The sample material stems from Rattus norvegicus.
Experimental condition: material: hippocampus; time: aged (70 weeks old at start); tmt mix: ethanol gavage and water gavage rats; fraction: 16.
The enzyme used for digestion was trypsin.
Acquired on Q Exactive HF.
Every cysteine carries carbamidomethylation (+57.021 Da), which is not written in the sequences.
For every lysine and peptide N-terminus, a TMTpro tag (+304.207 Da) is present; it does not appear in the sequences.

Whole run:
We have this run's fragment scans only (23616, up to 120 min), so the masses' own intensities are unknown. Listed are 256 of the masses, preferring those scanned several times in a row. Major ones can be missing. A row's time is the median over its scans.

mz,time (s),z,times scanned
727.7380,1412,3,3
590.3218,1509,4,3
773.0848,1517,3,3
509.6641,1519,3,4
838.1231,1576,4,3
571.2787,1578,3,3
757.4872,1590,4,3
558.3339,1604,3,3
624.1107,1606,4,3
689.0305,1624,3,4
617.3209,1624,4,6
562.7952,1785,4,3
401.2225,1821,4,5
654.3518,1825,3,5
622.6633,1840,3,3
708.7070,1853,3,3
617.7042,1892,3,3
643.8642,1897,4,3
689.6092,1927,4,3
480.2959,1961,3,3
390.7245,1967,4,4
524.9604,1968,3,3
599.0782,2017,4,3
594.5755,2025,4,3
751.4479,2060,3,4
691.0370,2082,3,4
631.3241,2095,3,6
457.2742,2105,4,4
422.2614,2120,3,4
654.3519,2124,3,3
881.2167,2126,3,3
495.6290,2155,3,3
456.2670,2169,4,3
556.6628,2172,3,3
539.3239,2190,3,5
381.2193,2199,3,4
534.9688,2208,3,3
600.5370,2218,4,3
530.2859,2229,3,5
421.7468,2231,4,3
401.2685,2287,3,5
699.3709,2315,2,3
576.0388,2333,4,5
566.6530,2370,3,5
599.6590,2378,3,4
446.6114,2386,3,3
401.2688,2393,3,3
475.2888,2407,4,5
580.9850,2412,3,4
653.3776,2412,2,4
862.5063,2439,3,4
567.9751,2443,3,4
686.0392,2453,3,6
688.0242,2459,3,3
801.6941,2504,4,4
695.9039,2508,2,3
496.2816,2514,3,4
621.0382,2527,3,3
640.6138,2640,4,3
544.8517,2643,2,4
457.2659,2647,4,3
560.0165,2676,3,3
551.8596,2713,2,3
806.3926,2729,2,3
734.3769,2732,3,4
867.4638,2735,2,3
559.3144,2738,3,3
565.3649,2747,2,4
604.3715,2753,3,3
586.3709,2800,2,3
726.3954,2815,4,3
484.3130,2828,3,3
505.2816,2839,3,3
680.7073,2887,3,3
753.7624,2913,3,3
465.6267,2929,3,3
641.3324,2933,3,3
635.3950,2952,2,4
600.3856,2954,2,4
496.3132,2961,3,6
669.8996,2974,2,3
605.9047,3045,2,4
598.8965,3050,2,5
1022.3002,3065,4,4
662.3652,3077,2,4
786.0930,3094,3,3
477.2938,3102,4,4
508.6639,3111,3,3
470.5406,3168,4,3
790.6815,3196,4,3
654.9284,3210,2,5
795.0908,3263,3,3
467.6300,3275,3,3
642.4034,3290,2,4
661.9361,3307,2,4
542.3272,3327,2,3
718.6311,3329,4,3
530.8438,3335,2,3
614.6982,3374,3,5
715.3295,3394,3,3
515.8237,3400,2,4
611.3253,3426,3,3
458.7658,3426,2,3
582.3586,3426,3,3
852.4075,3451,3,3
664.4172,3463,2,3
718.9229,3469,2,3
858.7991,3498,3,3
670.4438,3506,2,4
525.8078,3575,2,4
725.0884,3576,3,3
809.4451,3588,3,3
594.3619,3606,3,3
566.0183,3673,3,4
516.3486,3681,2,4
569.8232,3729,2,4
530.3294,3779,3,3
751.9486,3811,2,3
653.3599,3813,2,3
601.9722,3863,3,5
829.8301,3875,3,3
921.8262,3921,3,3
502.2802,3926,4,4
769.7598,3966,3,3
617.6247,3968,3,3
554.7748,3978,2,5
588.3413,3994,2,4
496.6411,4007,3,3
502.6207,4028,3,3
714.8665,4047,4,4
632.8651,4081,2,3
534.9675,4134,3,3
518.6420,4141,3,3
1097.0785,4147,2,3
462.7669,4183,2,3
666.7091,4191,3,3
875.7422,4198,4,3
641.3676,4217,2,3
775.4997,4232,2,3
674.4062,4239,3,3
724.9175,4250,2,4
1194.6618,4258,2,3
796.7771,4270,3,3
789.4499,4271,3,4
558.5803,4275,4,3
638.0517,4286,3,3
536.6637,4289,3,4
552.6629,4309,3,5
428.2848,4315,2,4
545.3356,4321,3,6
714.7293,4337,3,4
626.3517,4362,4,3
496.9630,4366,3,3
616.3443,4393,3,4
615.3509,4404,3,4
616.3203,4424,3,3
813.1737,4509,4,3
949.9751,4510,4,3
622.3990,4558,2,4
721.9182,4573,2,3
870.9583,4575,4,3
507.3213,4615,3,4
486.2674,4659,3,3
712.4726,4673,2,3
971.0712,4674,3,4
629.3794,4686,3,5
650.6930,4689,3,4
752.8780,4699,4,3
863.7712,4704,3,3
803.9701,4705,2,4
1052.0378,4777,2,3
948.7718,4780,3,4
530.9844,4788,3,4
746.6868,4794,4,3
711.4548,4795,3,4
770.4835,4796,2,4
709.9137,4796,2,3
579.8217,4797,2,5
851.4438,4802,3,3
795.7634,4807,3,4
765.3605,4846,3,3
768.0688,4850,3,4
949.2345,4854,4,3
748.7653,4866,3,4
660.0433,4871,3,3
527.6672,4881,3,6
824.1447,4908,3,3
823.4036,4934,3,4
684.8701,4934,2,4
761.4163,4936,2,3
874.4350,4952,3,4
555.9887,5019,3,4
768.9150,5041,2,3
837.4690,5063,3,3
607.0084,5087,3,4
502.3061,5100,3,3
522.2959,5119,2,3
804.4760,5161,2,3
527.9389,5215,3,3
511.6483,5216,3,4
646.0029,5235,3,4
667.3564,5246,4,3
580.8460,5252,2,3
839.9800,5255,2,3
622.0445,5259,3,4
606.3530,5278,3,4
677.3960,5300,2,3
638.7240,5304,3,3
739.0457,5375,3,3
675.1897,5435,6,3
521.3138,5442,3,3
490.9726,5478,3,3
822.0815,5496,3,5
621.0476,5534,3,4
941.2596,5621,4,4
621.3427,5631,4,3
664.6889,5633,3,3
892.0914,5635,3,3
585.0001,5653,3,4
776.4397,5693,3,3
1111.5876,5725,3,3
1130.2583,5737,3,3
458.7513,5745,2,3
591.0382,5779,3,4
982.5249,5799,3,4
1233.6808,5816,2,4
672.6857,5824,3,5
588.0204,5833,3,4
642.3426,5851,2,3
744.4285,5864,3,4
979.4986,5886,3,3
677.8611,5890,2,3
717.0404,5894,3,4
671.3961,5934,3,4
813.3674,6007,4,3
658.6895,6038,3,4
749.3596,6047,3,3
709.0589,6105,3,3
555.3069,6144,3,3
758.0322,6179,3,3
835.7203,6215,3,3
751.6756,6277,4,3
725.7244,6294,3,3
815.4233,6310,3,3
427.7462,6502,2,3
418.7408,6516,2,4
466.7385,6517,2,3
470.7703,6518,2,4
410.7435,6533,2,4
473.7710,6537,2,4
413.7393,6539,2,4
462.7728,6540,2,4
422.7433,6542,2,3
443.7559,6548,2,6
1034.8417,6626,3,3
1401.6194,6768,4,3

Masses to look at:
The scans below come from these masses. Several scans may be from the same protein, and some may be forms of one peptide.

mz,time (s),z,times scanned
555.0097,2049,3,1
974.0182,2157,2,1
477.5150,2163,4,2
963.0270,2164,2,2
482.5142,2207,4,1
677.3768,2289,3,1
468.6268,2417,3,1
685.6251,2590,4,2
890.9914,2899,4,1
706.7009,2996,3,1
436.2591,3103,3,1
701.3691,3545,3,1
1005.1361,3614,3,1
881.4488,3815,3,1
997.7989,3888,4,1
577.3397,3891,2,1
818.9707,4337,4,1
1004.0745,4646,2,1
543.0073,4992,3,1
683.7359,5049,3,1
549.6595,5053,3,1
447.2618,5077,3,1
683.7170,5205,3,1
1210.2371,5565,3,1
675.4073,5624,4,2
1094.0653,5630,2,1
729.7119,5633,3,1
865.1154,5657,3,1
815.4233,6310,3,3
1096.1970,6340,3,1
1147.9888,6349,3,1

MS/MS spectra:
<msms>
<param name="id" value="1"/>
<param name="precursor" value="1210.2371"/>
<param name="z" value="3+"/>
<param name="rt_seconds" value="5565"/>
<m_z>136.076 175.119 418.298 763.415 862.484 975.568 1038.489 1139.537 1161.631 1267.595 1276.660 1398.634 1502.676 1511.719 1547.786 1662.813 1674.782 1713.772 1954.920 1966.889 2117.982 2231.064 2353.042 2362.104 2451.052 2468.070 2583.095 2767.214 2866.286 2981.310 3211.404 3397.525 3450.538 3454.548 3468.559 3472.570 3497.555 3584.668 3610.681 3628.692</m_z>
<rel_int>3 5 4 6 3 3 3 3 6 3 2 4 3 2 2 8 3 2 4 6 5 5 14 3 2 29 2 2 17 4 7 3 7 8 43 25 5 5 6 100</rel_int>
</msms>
Labelled peaks:
immonium Y	136.076
y1	175.119
b1	418.298
b4	763.415
b5	862.484
b6	975.568
y8	1038.489
y9	1139.537
b8	1161.631
y10	1267.595
b9	1276.660
y11	1398.634
y12	1511.719
b11	1547.786
b12	1662.813
y13	1674.782
b14	1954.920
y15	1966.889
b15	2117.982
b16	2231.064
y18	2353.042
b17	2362.104
y19-NH3	2451.052
y19	2468.070
y20	2583.095
y22	2767.214
y23	2866.286
y24	2981.310
y26	3211.404
p	3628.692
First choice: LTEDVLADDRDDYEYLMQTSTYYYSVR
Confidence in the match: 99%

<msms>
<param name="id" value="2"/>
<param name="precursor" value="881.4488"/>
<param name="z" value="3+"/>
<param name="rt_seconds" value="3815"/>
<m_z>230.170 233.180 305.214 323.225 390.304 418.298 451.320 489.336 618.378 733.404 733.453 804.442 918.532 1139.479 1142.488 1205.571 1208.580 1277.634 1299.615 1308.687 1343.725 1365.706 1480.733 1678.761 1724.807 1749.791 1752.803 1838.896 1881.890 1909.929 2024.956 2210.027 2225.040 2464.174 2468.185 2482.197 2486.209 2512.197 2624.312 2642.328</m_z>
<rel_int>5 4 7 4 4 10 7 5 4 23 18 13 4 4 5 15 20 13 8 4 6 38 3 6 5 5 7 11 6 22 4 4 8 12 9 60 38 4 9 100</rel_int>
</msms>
Labelled peaks:
tag ion	305.214
a1	390.304
b1	418.298
y1	451.320
b2	489.336
b3	618.378
b4	733.404
y4	733.453
b5	804.442
y6	918.532
b9	1299.615
y11	1343.725
y12	1480.733
b14	1724.807
y15	1838.896
y16	1909.929
y17	2024.956
y19	2225.040
p	2642.328
First choice: LAEDAPNFDGPAAEGQPGQK and a sodium ion in place of a proton (+21.982 Da), position not fixed by the fragments
Confidence in the match: 90%

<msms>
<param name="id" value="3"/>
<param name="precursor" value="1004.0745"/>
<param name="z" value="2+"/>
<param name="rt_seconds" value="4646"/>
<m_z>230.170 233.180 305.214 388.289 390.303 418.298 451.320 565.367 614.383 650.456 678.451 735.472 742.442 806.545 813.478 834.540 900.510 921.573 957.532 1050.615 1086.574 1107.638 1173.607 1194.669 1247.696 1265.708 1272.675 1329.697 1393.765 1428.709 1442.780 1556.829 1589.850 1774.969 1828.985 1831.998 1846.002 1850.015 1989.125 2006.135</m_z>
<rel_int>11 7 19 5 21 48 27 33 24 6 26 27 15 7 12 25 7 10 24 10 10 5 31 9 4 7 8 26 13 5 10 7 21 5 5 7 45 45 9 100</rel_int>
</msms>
Labelled peaks:
tag ion	305.214
a1	390.303
b1	418.298
y1	451.320
b2	565.367
y2	614.383
a3	650.456
b3	678.451
b4	735.472
y3	742.442
a5	806.545
y4	813.478
b5	834.540
y5	900.510
b6	921.573
y6	957.532
b7	1050.615
y7	1086.574
b8	1107.638
y8	1173.607
b9	1194.669
b10-H2O	1247.696
b10	1265.708
y9	1272.675
y10	1329.697
b11	1393.765
y11	1442.780
b12	1556.829
y12	1589.850
First choice: IFLGVSEGSAQYK
Confidence in the match: 99%

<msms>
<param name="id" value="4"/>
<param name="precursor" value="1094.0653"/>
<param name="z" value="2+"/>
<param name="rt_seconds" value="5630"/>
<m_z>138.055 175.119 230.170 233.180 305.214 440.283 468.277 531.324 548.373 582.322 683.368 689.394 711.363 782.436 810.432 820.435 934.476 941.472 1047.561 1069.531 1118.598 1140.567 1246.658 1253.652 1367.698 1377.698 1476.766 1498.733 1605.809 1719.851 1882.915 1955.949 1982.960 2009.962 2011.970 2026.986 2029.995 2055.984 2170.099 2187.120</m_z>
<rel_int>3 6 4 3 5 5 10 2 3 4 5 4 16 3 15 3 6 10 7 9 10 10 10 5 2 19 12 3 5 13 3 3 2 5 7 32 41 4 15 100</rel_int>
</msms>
Labelled peaks:
y1	175.119
tag ion	305.214
a1	440.283
b1	468.277
y5	531.324
b2	582.322
a3	683.368
y7	689.394
b3	711.363
a4	782.436
b4	810.432
y8	820.435
y9	934.476
b5	941.472
y10	1047.561
b6	1069.531
y11	1118.598
b7	1140.567
y12	1246.658
b8	1253.652
b9	1367.698
y13	1377.698
y14	1476.766
b10	1498.733
y15	1605.809
y16	1719.851
p	2187.120
First choice: YNEVMQALNMSAALTAR
Confidence in the match: 99%

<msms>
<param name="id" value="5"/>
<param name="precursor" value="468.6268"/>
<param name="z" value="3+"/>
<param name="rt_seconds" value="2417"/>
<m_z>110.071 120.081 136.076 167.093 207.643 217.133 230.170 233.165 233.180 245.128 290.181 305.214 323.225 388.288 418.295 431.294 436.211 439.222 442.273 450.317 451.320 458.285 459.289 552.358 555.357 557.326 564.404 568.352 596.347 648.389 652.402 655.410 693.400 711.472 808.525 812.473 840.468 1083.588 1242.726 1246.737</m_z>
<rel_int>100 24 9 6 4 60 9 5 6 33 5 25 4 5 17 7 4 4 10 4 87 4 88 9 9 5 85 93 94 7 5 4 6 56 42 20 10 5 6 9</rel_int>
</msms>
Labelled peaks:
immonium H	110.071
immonium F	120.081
int. PF-CO	217.133
int. PF	245.128
tag ion	305.214
a2	431.294
y1	451.320
b2	459.289
y2	564.404
a3	568.352
b3	596.347
b4	693.400
y3	711.472
y4	808.525
a5	812.473
b5	840.468
First choice: PGHPFIK
Confidence in the match: 98%

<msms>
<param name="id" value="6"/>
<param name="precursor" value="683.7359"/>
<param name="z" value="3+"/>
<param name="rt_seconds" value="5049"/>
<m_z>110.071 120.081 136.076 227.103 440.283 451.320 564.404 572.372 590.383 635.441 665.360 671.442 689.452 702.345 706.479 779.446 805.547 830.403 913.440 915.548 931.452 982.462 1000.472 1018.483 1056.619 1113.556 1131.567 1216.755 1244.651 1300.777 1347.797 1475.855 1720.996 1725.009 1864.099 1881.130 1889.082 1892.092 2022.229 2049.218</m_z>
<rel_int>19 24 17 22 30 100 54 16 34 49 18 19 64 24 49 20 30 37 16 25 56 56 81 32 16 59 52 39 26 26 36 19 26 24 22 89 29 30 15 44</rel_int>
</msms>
Labelled peaks:
immonium Y	136.076
a1	440.283
y1	451.320
y2	564.404
y3	635.441
y4-NH3	689.452
b3	702.345
y4	706.479
y5	805.547
b4	830.403
b5-H2O	913.440
b5	931.452
b6-H2O	1000.472
b6	1018.483
b7-H2O	1113.556
b7	1131.567
b8	1244.651
First choice: YSM(ox)QTSLIVAALK
Confidence in the match: 99%

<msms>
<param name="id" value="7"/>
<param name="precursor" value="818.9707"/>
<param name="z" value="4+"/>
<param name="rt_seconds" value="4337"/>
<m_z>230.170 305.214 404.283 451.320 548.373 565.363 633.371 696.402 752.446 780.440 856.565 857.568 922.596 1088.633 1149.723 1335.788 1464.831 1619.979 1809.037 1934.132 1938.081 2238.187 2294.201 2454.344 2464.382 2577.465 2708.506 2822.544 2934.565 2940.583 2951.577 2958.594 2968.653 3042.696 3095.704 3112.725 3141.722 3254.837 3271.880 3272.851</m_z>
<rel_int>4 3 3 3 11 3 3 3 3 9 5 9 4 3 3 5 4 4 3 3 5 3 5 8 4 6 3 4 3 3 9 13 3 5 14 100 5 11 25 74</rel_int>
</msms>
Labelled peaks:
tag ion	305.214
y1	451.320
y2	565.363
y3	696.402
b3	922.596
b5	1149.723
b7	1335.788
b8	1464.831
y13	1809.037
b12	1934.132
y14	1938.081
y17	2238.187
b17	2464.382
b18	2577.465
b19	2708.506
b20	2822.544
p	3272.851
First choice: KGQLNADEISLRPAQSFLMNK
Confidence in the match: 99%

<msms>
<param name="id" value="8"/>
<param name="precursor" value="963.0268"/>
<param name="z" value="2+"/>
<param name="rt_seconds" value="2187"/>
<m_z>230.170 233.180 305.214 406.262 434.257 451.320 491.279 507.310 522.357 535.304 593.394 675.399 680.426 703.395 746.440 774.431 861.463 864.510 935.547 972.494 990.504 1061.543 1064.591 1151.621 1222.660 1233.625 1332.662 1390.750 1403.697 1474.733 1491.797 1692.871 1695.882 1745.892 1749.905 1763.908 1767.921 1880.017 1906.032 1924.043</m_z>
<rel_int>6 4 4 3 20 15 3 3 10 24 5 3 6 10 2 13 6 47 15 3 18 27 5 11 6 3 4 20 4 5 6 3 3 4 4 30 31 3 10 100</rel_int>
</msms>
Labelled peaks:
tag ion	305.214
a1	406.262
b1	434.257
y1	451.320
a2	507.310
y2	522.357
b2	535.304
y3	593.394
a4	675.399
y4	680.426
b4	703.395
a5	746.440
b5	774.431
b6	861.463
y6	864.510
y7	935.547
b7-H2O	972.494
b7	990.504
b8	1061.543
y8	1064.591
y9	1151.621
y10	1222.660
b11	1332.662
y12	1390.750
b12	1403.697
b13	1474.733
y13	1491.797
First choice: ETPAASEAPSSAAK
Confidence in the match: 99%

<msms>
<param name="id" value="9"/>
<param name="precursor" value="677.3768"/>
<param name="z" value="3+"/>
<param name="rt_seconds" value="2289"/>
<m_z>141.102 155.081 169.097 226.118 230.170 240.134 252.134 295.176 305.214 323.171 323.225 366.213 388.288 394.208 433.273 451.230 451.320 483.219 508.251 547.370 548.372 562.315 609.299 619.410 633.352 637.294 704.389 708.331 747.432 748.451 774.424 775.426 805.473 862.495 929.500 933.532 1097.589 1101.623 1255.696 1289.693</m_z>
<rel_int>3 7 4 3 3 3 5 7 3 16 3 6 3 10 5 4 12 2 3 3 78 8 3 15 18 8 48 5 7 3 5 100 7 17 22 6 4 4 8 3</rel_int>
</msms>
Labelled peaks:
int. AP-CO	141.102
int. PG	155.081
int. AP	169.097
int. APG	226.118
int. AAP	240.134
int. PGP	252.134
tag ion	305.214
int. APGP	323.171
y4-NH3(2+)	366.213
int. PGPAA	394.208
b1	433.273
int. PGPAAG	451.230
y1	451.320
int. PAAGGE	483.219
y2	548.372
b2	562.315
y3	619.410
b3	633.352
b4	704.389
a5	747.432
y4	748.451
b5	775.426
y5	805.473
y6	862.495
b7	929.500
y7	933.532
b9	1097.589
y9	1101.623
y11	1255.696
First choice: QEAAAPGPAAGGEAPK
Confidence in the match: 99%

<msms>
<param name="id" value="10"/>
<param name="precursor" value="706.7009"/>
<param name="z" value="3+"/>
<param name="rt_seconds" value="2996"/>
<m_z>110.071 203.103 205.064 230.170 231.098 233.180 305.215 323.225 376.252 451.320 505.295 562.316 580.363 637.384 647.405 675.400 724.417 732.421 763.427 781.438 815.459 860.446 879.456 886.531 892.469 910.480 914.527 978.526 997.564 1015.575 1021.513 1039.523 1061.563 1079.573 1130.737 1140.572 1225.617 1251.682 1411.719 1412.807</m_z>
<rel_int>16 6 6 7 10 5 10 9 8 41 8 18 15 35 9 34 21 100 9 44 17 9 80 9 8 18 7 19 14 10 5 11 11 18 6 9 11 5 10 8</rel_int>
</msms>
Labelled peaks:
int. TE-CO	203.103
int. GM(ox)	205.064
int. TE	231.098
tag ion	305.215
b1	376.252
y1	451.320
b2	505.295
b3	562.316
y2	580.363
y3	637.384
a4	647.405
b4	675.400
y4	724.417
b5	732.421
y5-H2O	763.427
y5	781.438
b6-CH4SO	815.459
b6	879.456
y6-H2O	892.469
y6	910.480
b7-CH4SO	914.527
b7	978.526
b8-CH4SO	1015.575
y7-H2O	1021.513
y7	1039.523
b8-H2O	1061.563
b8	1079.573
y8	1140.572
First choice: AEGLGM(ox)VTEEGSGEK
Confidence in the match: 99%

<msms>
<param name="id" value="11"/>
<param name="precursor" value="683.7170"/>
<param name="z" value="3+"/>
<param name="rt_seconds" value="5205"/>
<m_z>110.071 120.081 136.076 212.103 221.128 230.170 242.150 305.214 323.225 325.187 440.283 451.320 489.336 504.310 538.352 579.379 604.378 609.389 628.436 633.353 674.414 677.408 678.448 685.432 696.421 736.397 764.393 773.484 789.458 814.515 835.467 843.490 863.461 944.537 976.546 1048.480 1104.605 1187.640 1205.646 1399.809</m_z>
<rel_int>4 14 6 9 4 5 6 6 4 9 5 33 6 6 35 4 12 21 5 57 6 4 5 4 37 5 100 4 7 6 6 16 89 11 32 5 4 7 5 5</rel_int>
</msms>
Labelled peaks:
immonium F	120.081
int. LQ	242.150
tag ion	305.214
y1	451.320
b3	504.310
y2	538.352
y3	609.389
b4	633.353
y4	696.421
a5	736.397
b5	764.393
a6	835.467
y5	843.490
b6	863.461
y6	944.537
b7	976.546
b8	1104.605
b9-H2O	1187.640
b9	1205.646
First choice: GAAEMVLQTFSASK with an M+1 precursor
Confidence in the match: 99%

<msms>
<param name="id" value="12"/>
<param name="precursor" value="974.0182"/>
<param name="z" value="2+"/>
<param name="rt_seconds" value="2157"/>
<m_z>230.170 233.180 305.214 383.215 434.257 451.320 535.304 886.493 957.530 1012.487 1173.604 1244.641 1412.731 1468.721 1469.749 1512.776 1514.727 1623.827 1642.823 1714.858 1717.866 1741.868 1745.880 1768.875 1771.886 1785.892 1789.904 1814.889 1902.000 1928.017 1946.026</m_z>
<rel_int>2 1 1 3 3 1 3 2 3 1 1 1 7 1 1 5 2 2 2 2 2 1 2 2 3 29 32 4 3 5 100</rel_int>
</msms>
Labelled peaks:
tag ion	305.214
b1	434.257
y1	451.320
b2	535.304
b7	1012.487
y9	1173.604
y10	1244.641
y12	1412.731
First choice: ETPAASEAPSSAAK with a sodium ion in place of a proton (+21.982 Da); the site is not settled
Confidence in the match: 40%

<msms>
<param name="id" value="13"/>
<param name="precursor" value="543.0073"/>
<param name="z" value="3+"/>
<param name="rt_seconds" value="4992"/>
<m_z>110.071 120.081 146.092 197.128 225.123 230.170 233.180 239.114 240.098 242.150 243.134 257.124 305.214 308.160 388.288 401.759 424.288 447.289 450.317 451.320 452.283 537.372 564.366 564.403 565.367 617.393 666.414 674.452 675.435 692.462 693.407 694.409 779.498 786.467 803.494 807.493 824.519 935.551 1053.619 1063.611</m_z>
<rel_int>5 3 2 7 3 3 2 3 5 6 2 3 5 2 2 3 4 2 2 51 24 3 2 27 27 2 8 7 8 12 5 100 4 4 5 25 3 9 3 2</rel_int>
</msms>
Labelled peaks:
immonium F	120.081
int. LE-H2O	225.123
int. LQ	242.150
int. LE	243.134
int. QQ	257.124
tag ion	305.214
a1	424.288
y1	451.320
b1	452.283
a2	537.372
y2	564.403
b2	565.367
a3	666.414
y3-H2O	674.452
y3-NH3	675.435
y3	692.462
b3	694.409
a4	779.498
y4-NH3	803.494
b4	807.493
b5	935.551
b6	1063.611
First choice: FLELQQLK
Confidence in the match: 99%

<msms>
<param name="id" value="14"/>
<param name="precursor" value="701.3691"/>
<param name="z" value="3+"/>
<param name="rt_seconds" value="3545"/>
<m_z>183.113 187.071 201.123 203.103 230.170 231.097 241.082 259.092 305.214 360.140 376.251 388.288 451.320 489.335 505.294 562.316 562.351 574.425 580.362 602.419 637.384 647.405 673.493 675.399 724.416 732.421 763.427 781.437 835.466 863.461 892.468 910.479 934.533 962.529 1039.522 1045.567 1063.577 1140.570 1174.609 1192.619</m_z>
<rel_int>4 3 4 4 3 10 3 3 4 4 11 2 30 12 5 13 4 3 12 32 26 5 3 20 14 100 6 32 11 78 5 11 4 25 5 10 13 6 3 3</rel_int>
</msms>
Against scan 10, the neutral mass is about 16.00 Da lighter. Shared peaks include that scan's y1, y2, y3, y4, y5, y6, y7 and y8. Shifted by that mass: that scan's b6 to 863.461, b7 to 962.529, b8 to 1063.577.
Labelled peaks:
int. VT-H2O	183.113
int. EG	187.071
int. VT	201.123
int. TE-CO	203.103
int. TE	231.097
int. EE-H2O	241.082
int. EE	259.092
tag ion	305.214
int. TEE	360.140
b1	376.251
y1	451.320
b2	505.294
b3	562.316
y2-H2O	562.351
y2	580.362
y3	637.384
a4	647.405
b4	675.399
y4	724.416
b5	732.421
y5-H2O	763.427
y5	781.437
a6	835.466
b6	863.461
y6-H2O	892.468
y6	910.479
a7	934.533
b7	962.529
y7	1039.522
b8-H2O	1045.567
b8	1063.577
y8	1140.570
b9-H2O	1174.609
b9	1192.619
First choice: AEGLGMVTEEGSGEK
Confidence in the match: 99%

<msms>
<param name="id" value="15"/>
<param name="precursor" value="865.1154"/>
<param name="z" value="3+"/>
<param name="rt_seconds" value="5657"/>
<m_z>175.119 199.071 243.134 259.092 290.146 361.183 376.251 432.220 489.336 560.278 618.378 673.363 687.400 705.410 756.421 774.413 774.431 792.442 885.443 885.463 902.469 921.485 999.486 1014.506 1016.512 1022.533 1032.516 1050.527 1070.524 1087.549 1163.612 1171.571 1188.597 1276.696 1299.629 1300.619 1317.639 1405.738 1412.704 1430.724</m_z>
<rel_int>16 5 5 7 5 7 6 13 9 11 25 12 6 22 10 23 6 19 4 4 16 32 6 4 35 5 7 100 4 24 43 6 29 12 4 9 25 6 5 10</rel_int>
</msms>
Labelled peaks:
y1	175.119
int. LE	243.134
int. EE	259.092
y2	290.146
y3	361.183
b1	376.251
y4	432.220
b2	489.336
y5	560.278
b3	618.378
y6	673.363
b4-H2O	687.400
b4	705.410
y7	774.413
b5-H2O	774.431
b5	792.442
y8-NH3	885.443
y8	902.469
b6	921.485
y9-NH3	999.486
y9	1016.512
a7	1022.533
b7-H2O	1032.516
b7	1050.527
y10-NH3	1070.524
y10	1087.549
b8	1163.612
y11-NH3	1171.571
y11	1188.597
b9	1276.696
y12-H2O	1299.629
y12-NH3	1300.619
y12	1317.639
b10	1405.738
y13-H2O	1412.704
y13	1430.724
First choice: ALESSEELLETANQTLQAADR
Confidence in the match: 99%

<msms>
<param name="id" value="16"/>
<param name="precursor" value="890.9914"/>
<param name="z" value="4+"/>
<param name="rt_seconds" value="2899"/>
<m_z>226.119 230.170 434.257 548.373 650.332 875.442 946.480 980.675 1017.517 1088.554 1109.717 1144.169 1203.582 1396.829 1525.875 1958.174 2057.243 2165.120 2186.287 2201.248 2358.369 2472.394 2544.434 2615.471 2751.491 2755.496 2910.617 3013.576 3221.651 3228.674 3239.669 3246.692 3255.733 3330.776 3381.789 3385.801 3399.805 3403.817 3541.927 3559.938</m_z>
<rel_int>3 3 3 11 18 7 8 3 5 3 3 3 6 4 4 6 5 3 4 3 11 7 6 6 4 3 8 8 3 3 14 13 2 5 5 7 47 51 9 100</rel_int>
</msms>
Labelled peaks:
b1	434.257
y2	548.373
b3	650.332
b5	875.442
b6	946.480
y3	980.675
b7	1017.517
b8	1088.554
y4	1109.717
y12(2+)	1144.169
b9	1203.582
y7	1396.829
y8	1525.875
y9	1958.174
y10	2057.243
b15	2165.120
y11	2186.287
y13	2358.369
y15	2544.434
y16	2615.471
b20	3013.576
First choice: ESEPQAAADATEVKESAEEKPK
Confidence in the match: 99%

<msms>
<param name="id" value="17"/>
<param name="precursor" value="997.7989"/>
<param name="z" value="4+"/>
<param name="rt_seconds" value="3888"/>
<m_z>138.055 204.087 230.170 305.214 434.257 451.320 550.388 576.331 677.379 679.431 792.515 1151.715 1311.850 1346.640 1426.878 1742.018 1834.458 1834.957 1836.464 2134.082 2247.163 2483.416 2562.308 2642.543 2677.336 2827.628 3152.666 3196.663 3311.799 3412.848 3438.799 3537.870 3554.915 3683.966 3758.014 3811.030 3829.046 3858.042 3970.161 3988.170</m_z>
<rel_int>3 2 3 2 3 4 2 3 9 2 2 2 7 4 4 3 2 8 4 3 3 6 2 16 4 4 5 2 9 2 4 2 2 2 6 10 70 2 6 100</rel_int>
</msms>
Labelled peaks:
tag ion	305.214
b1	434.257
y1	451.320
y2	550.388
b3	576.331
b4	677.379
y3	679.431
y4	792.515
y6	1311.850
b11	1346.640
y7	1426.878
y10	1742.018
b15	2134.082
b16	2247.163
b19	2562.308
y15	2642.543
b20	2677.336
y18	2827.628
b22	3196.663
y22	3311.799
y23	3412.848
b24	3438.799
b25	3537.870
y25	3554.915
p	3988.170
First choice: EAATPEEEGGAPEKEISIDDSKLEVK
Confidence in the match: 99%

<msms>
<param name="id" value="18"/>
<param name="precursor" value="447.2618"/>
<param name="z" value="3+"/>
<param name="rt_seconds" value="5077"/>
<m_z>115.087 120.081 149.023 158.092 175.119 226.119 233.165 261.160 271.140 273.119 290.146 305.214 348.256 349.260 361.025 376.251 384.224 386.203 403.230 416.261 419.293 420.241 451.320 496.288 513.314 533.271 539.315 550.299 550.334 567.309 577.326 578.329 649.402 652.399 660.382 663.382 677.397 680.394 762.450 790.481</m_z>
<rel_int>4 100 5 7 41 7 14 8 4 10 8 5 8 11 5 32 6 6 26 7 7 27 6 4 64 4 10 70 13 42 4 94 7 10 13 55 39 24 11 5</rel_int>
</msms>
Labelled peaks:
immonium F	120.081
y1-NH3	158.092
y1	175.119
int. LF-CO	233.165
int. LF	261.160
y2-NH3	273.119
y2	290.146
tag ion	305.214
a1	348.256
b1	376.251
y3-NH3	386.203
y3	403.230
a2	419.293
y4-NH3	533.271
y4	550.299
a3	550.334
b3	578.329
a4	649.402
y5	663.382
b4	677.397
y6	762.450
b5	790.481
First choice: AAMVLFLDR
Confidence in the match: 99%

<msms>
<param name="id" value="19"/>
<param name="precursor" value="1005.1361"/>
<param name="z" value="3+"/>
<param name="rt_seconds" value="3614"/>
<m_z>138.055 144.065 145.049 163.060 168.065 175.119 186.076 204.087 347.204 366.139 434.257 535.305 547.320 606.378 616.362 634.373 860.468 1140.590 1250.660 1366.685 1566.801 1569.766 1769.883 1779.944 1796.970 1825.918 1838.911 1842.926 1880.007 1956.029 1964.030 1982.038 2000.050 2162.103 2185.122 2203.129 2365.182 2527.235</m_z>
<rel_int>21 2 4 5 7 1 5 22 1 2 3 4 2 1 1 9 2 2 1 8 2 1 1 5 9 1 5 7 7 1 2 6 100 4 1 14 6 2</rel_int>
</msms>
Labelled peaks:
ox HexNAc fragment	138.055
ox HexNAc fragment	144.065
ox HexNAc-2H2O	168.065
y1	175.119
ox HexNAc-H2O	186.076
ox HexNAc	204.087
y3	347.204
ox HexHexNAc	366.139
b1	434.257
b2	535.305
y5	547.320
a3	606.378
b3-H2O	616.362
b3	634.373
b5	860.468
b8	1250.660
Y0	1796.970
Y1	2000.050
Y2	2203.129
Y3	2365.182
Y4	2527.235
First choice: ETVPEYN(HexNAc2Hex5)LSITAR
Confidence in the match: 90%

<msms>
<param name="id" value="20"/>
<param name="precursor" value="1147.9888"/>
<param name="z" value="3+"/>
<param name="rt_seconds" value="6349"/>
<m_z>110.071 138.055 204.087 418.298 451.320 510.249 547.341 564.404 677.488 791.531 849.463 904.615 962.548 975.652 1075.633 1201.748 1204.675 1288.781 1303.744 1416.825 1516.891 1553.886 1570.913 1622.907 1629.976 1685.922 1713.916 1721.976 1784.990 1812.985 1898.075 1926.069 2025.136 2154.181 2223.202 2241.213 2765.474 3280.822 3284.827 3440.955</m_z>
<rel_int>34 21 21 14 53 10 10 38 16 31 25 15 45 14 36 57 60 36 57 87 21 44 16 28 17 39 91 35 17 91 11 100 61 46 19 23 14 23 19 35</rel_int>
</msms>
Labelled peaks:
immonium H	110.071
b1	418.298
y1	451.320
int. VLHC	510.249
b2	547.341
y2	564.404
y3	677.488
y4	791.531
b6	849.463
y5	904.615
b7	962.548
y6	975.652
b8	1075.633
y8	1201.748
b9	1204.675
y9	1288.781
b10	1303.744
b11	1416.825
y11	1516.891
b12	1553.886
y12	1629.976
a13	1685.922
b13	1713.916
a14	1784.990
b14	1812.985
a15	1898.075
b15	1926.069
b16	2025.136
b17	2154.181
b18-H2O	2223.202
b18	2241.213
b23	2765.474
First choice: LEASSGILEVLHCVLVESPEALNIIK
Confidence in the match: 99%

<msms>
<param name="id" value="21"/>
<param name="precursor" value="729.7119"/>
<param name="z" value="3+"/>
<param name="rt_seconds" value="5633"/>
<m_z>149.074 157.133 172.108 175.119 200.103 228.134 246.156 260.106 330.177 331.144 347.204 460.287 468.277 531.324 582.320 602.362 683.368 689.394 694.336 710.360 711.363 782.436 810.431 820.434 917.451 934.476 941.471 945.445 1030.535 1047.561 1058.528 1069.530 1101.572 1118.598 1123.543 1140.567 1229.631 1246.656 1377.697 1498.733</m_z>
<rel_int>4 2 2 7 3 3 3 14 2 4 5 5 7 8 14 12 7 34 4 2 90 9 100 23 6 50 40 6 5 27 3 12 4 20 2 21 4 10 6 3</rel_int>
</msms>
Same neutral mass as scan 4, in a different charge state and at about the same time. Shared peaks include scan 4's y5, y7, y8, y9, y10, y11, y12 and y13.
Labelled peaks:
int. QA-CO	172.108
y1	175.119
int. QA	200.103
int. LN	228.134
y2	246.156
int. MQ	260.106
y3-NH3	330.177
int. MQA	331.144
y3	347.204
y4	460.287
b1	468.277
y5	531.324
b2	582.320
y6	602.362
a3	683.368
y7	689.394
b3-NH3	694.336
b3	711.363
a4	782.436
b4	810.431
y8	820.434
y9-NH3	917.451
y9	934.476
b5	941.471
y10-NH3	1030.535
y10	1047.561
b6	1069.530
y11-NH3	1101.572
y11	1118.598
b7-NH3	1123.543
b7	1140.567
y12-NH3	1229.631
y12	1246.656
y13	1377.697
b10	1498.733
First choice: YNEVMQALNMSAALTAR
Confidence in the match: 99%

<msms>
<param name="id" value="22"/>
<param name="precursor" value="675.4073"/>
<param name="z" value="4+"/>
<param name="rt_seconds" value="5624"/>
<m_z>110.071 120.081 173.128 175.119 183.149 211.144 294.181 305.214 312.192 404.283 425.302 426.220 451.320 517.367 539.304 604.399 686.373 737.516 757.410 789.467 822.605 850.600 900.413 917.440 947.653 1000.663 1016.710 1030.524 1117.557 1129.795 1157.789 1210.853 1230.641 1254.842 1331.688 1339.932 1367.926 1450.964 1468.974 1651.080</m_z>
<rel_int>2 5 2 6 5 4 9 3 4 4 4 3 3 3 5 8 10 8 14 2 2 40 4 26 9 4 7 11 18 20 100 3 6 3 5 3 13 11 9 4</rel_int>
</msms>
Labelled peaks:
immonium H	110.071
immonium F	120.081
y1	175.119
int. LP-CO	183.149
int. LP	211.144
int. PLT-H2O	294.181
tag ion	305.214
int. PLT	312.192
y3	426.220
y4	539.304
y5	686.373
b1	737.516
y6	757.410
a2	822.605
b2	850.600
y7-NH3	900.413
y7	917.440
b3	947.653
y8	1030.524
y9	1117.557
a5	1129.795
b5	1157.789
y10	1230.641
b6	1254.842
y11	1331.688
a7	1339.932
b7	1367.926
b8-H2O	1450.964
b8	1468.974
b10-H2O	1651.080
First choice: KLPPLPLTLSLCAFLNHR
Confidence in the match: 99%

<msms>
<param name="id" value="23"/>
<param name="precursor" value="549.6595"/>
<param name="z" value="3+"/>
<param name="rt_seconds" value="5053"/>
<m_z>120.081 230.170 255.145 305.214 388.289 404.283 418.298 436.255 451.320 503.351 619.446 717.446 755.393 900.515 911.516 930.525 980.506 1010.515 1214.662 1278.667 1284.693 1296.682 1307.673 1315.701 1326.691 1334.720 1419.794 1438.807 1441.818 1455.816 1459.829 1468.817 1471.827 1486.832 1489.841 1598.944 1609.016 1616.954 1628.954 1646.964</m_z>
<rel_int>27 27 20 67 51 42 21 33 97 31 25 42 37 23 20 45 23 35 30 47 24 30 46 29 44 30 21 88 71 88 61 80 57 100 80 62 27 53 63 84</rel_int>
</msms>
Labelled peaks:
tag ion	305.214
b1	404.283
y1	451.320
b2	503.351
b4	755.393
p	1646.964
First choice: VVVDALSGLK, carrying a calcium ion in place of two protons (+37.947 Da) at an undetermined site
Confidence in the match: 40%

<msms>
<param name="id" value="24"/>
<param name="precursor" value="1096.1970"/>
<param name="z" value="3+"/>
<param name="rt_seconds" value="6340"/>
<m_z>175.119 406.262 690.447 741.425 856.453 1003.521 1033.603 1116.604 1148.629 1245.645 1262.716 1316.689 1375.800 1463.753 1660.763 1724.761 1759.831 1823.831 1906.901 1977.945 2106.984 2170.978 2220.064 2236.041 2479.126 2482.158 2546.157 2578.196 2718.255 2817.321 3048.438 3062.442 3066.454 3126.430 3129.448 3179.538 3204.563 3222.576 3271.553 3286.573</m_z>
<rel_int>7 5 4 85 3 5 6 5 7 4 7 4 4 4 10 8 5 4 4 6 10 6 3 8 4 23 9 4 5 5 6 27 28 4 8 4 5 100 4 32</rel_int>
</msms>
Labelled peaks:
y1	175.119
b1	406.262
y6	741.425
y7	856.453
y8	1003.521
y9	1116.604
y10	1245.645
y11	1316.689
y12	1463.753
b13-CH4SO	1660.763
b13	1724.761
b14-CH4SO	1759.831
b14	1823.831
b15-CH4SO	1906.901
b16-CH4SO	1977.945
y17	2106.984
b17	2170.978
b18-CH4SO	2220.064
y18	2236.041
y21	2479.126
b20-CH4SO	2482.158
b20	2546.157
y22	2578.196
y24-CH4SO	2718.255
y25-CH4SO	2817.321
p	3286.573
First choice: TVGM(ox)VAGDEETYEVFAELFDPVIQER and a sodium ion in place of a proton (+21.982 Da), position not fixed by the fragments
Confidence in the match: 90%

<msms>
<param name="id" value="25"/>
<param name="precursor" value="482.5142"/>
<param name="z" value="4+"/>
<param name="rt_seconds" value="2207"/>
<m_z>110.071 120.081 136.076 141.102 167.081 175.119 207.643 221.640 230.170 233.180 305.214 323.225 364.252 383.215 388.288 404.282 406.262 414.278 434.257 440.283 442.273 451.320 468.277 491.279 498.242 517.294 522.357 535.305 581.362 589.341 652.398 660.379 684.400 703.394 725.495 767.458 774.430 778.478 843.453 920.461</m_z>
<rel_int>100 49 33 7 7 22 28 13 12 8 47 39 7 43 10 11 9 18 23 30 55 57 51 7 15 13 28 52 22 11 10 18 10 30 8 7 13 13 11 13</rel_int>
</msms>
Labelled peaks:
tag ion	305.214
a1	406.262
b1	434.257
y1	451.320
y7(2+)	468.277
b2-H2O	517.294
y2	522.357
b2	535.305
b4	703.394
y5	767.458
b5	774.430
b6-H2O	843.453
First choice: ETPAASEAPSSAAK with an M+2 precursor
Confidence in the match: 90%

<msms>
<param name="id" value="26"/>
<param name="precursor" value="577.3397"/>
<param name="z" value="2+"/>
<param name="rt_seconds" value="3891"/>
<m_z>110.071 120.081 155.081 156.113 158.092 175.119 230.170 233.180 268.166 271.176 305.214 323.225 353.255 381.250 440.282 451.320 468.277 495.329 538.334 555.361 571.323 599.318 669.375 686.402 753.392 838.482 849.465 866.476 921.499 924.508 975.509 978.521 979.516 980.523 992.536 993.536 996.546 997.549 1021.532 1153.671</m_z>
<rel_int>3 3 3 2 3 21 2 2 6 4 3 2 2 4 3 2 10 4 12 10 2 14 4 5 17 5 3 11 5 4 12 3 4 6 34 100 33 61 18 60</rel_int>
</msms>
Labelled peaks:
y1-NH3	158.092
y1	175.119
int. PGL	268.166
y2-NH3	271.176
tag ion	305.214
int. PGLL	381.250
a1	440.282
b1	468.277
y5-NH3	538.334
y5	555.361
a2	571.323
b2	599.318
y6-NH3	669.375
y6	686.402
b4	753.392
a5	838.482
b5	866.476
p	1153.671
First choice: YMPGLLR
Confidence in the match: 99%

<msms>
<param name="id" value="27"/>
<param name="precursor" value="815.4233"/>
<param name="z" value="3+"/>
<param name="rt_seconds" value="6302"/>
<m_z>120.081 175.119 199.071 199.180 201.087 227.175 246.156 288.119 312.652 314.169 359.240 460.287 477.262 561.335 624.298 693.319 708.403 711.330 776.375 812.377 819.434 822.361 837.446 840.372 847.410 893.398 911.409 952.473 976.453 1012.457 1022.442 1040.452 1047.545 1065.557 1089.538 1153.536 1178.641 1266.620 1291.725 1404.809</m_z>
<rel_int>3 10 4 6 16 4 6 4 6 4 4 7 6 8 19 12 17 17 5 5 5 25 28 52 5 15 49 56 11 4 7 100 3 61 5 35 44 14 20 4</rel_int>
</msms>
Labelled peaks:
immonium F	120.081
y1	175.119
int. LL-CO	199.180
int. EA	201.087
int. LL	227.175
y2	246.156
int. SEA	288.119
int. AEL	314.169
y3	359.240
y4	460.287
b2	477.262
y5	561.335
b3	624.298
b4-H2O	693.319
y6	708.403
b4	711.330
b5-CH4SO	776.375
a5	812.377
y7-H2O	819.434
b5-H2O	822.361
y7	837.446
b5	840.372
b6-CH4SO	847.410
b6-H2O	893.398
b6	911.409
y8	952.473
b7-CH4SO	976.453
a7	1012.457
b7-H2O	1022.442
b7	1040.452
y9-H2O	1047.545
y9	1065.557
b8-CH4SO	1089.538
b8	1153.536
y10	1178.641
b9	1266.620
y11	1291.725
y12	1404.809
First choice: GDM(ox)SEAELLILDEFTTLAR
Confidence in the match: 99%

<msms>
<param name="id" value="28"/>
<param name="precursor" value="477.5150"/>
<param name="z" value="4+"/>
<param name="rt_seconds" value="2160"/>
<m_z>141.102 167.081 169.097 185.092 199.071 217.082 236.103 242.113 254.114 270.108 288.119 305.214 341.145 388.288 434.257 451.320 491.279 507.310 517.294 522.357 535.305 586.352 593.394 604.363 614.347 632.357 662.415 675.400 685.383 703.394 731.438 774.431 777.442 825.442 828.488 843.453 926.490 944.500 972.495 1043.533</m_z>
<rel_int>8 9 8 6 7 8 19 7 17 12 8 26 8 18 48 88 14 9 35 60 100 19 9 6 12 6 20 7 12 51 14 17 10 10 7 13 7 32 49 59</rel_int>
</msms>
Labelled peaks: none
First choice: no peptide assigned

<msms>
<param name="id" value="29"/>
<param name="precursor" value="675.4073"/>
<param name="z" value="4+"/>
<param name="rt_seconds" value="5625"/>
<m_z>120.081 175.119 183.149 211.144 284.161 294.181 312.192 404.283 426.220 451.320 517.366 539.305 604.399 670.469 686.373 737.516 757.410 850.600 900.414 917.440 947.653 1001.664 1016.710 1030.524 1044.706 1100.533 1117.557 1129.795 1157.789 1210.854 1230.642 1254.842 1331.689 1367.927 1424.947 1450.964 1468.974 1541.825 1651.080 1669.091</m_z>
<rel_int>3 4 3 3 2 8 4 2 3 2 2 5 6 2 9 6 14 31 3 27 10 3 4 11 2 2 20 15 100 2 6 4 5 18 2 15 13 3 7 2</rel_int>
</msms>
The same precursor as scan 22 and at about the same time. Recurring here: that scan's y4, y5, y6, y7, y8, y9, y10 and y11.
Labelled peaks:
immonium F	120.081
y1	175.119
int. LP-CO	183.149
int. LP	211.144
int. PLT-H2O	294.181
int. PLT	312.192
y3	426.220
y4	539.305
y5	686.373
b1	737.516
y6	757.410
b2	850.600
y7-NH3	900.414
y7	917.440
b3	947.653
a4	1016.710
y8	1030.524
b4	1044.706
y9-NH3	1100.533
y9	1117.557
a5	1129.795
b5	1157.789
y10	1230.642
b6	1254.842
y11	1331.689
b7	1367.927
b8-H2O	1450.964
b8	1468.974
y13	1541.825
b10-H2O	1651.080
b10	1669.091
First choice: KLPPLPLTLSLCAFLNHR
Confidence in the match: 99%

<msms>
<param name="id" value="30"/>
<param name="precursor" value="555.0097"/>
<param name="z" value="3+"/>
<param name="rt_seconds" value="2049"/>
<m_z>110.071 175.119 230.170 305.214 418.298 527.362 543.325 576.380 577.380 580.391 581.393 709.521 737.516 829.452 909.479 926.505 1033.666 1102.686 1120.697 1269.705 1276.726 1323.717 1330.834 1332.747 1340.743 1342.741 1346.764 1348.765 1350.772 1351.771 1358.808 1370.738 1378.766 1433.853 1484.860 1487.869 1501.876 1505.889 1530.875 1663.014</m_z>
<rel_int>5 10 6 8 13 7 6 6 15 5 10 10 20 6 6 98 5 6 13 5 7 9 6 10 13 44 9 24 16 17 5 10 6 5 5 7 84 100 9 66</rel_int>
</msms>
Labelled peaks:
y1	175.119
tag ion	305.214
y5	543.325
a1	709.521
b1	737.516
y9	829.452
y10-NH3	909.479
y10	926.505
b5	1033.666
b6-H2O	1102.686
b6	1120.697
b8	1330.834
p	1663.014
First choice: KPGAASPLASR
Confidence in the match: 99%

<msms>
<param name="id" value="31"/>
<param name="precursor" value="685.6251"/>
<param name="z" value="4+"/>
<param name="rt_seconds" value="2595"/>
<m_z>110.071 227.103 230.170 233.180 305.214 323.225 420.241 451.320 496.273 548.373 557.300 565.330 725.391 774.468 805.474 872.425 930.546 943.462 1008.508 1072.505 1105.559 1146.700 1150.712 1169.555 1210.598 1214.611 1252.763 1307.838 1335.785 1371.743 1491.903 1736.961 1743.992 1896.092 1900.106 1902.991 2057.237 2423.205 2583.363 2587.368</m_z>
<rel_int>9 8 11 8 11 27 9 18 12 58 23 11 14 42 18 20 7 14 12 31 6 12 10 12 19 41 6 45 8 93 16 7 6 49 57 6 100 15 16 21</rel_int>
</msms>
Labelled peaks: none
First choice: no peptide assigned

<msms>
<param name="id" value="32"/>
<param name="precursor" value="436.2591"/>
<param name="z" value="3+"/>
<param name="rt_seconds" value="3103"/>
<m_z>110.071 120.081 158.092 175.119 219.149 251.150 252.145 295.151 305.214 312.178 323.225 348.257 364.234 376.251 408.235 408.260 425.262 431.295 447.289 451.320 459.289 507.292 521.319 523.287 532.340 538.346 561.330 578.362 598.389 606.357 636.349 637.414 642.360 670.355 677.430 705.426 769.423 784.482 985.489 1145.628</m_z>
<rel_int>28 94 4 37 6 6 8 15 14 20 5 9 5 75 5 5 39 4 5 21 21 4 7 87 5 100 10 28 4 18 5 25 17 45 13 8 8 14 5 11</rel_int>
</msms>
Labelled peaks:
immonium H	110.071
immonium F	120.081
y1-NH3	158.092
y1	175.119
int. LH	251.150
y2-NH3	295.151
tag ion	305.214
y2	312.178
a1	348.257
int. LLH	364.234
b1	376.251
y3-NH3	408.235
y3	425.262
b2-CH4SO	459.289
y4-NH3	521.319
b2	523.287
y4	538.346
b3-CH4SO	606.357
y5	637.414
a3	642.360
b3	670.355
b4-CH4SO	705.426
b4	769.423
y6	784.482
First choice: AM(ox)FVLLHR
Confidence in the match: 99%

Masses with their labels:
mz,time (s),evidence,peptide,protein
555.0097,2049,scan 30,KPGAASPLASR,Pcdhgc3
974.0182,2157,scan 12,ETPAASEAPSSAAK with a sodium ion in place of a proton (+21.982 Da) (unlocalised) (only a guess),"Basp1, if the peptide is right"
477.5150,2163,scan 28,unknown,-
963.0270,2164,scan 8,ETPAASEAPSSAAK,Basp1
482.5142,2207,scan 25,ETPAASEAPSSAAK with an M+2 precursor,Basp1
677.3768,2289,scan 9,QEAAAPGPAAGGEAPK,Basp1
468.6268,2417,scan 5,PGHPFIK,Ckmt1 (or a close relative)
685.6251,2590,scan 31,unknown,-
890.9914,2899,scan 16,ESEPQAAADATEVKESAEEKPK,Basp1
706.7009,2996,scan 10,AEGLGM(ox)VTEEGSGEK,Ryr2
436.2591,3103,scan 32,AM(ox)FVLLHR,Ryr2
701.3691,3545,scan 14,AEGLGMVTEEGSGEK,Ryr2
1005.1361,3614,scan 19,ETVPEYN(HexNAc2Hex5)LSITAR,Pcdhgc3
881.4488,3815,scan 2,"LAEDAPNFDGPAAEGQPGQK and a sodium ion in place of a proton (+21.982 Da), position not fixed by the fragments",Eif4g2
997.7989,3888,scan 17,EAATPEEEGGAPEKEISIDDSKLEVK,Ryr2
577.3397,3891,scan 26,YMPGLLR,Ryr2
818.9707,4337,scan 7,KGQLNADEISLRPAQSFLMNK,Eif4g2
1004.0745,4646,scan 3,IFLGVSEGSAQYK,Ryr2
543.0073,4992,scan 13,FLELQQLK,Dlgap3
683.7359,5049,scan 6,YSM(ox)QTSLIVAALK,Ryr2
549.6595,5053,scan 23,VVVDALSGLK + a calcium ion in place of two protons (+37.947 Da) (site open) (only a guess),"Ckmt1, if the peptide is right"
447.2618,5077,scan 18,AAMVLFLDR,Ryr2
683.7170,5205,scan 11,GAAEMVLQTFSASK with an M+1 precursor,Ryr2
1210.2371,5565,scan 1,LTEDVLADDRDDYEYLMQTSTYYYSVR,Ryr2
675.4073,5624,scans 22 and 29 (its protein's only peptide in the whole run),KLPPLPLTLSLCAFLNHR,Tomm40 (rests on one peptide)
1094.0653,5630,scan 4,YNEVMQALNMSAALTAR,Ryr2
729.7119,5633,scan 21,YNEVMQALNMSAALTAR,Ryr2
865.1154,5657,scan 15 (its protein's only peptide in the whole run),ALESSEELLETANQTLQAADR,Fsd1 (rests on one peptide)
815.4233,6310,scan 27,GDM(ox)SEAELLILDEFTTLAR,Ryr2
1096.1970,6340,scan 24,"TVGM(ox)VAGDEETYEVFAELFDPVIQER, carrying a sodium ion in place of a proton (+21.982 Da) at an undetermined site",Ckmt1
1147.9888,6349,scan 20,LEASSGILEVLHCVLVESPEALNIIK,Ryr2

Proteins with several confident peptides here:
- Scans 1, 3, 4, 6, 10, 11, 14, 17, 18, 20, 21, 26, 27 and 32: 12 peptides of Ryanodine receptor 2 (Ryr2, B0LPN4). These scans cover residues 558-583, 652-664, 1398-1424, 1687-1693, 1847-1872, 1936-1952, 2075-2082, 2458-2466, 3338-3356, 3451-3463, 3723-3736 and 3802-3816 of its 4955 residues.
- Scans 2 and 7: 2 peptides of Eukaryotic translation initiation factor 4 gamma 2 (Eif4g2, A0ABZ3NNC4). These scans cover residues 139-158 and 463-483 of its 906 residues.
- Scans 5 and 24: 2 peptides of Creatine kinase U-type, mitochondrial (Ckmt1, P25809). These scans cover residues 98-130 of its 418 residues. 1 of the peptides could also come from a close relative. Scan 23 may belong here too.
- Scans 8, 9, 16 and 25: 3 peptides of Brain acid soluble protein 1 (Basp1, Q05175). These scans cover residues 39-60, 107-122 and 179-192 of its 220 residues. Scan 12 may belong here too.
- Scans 19 and 30: 2 peptides of Protocadherin gamma-C3 (Pcdhgc3, I6LBX8). These scans cover residues 418-430 and 775-785 of its 934 residues.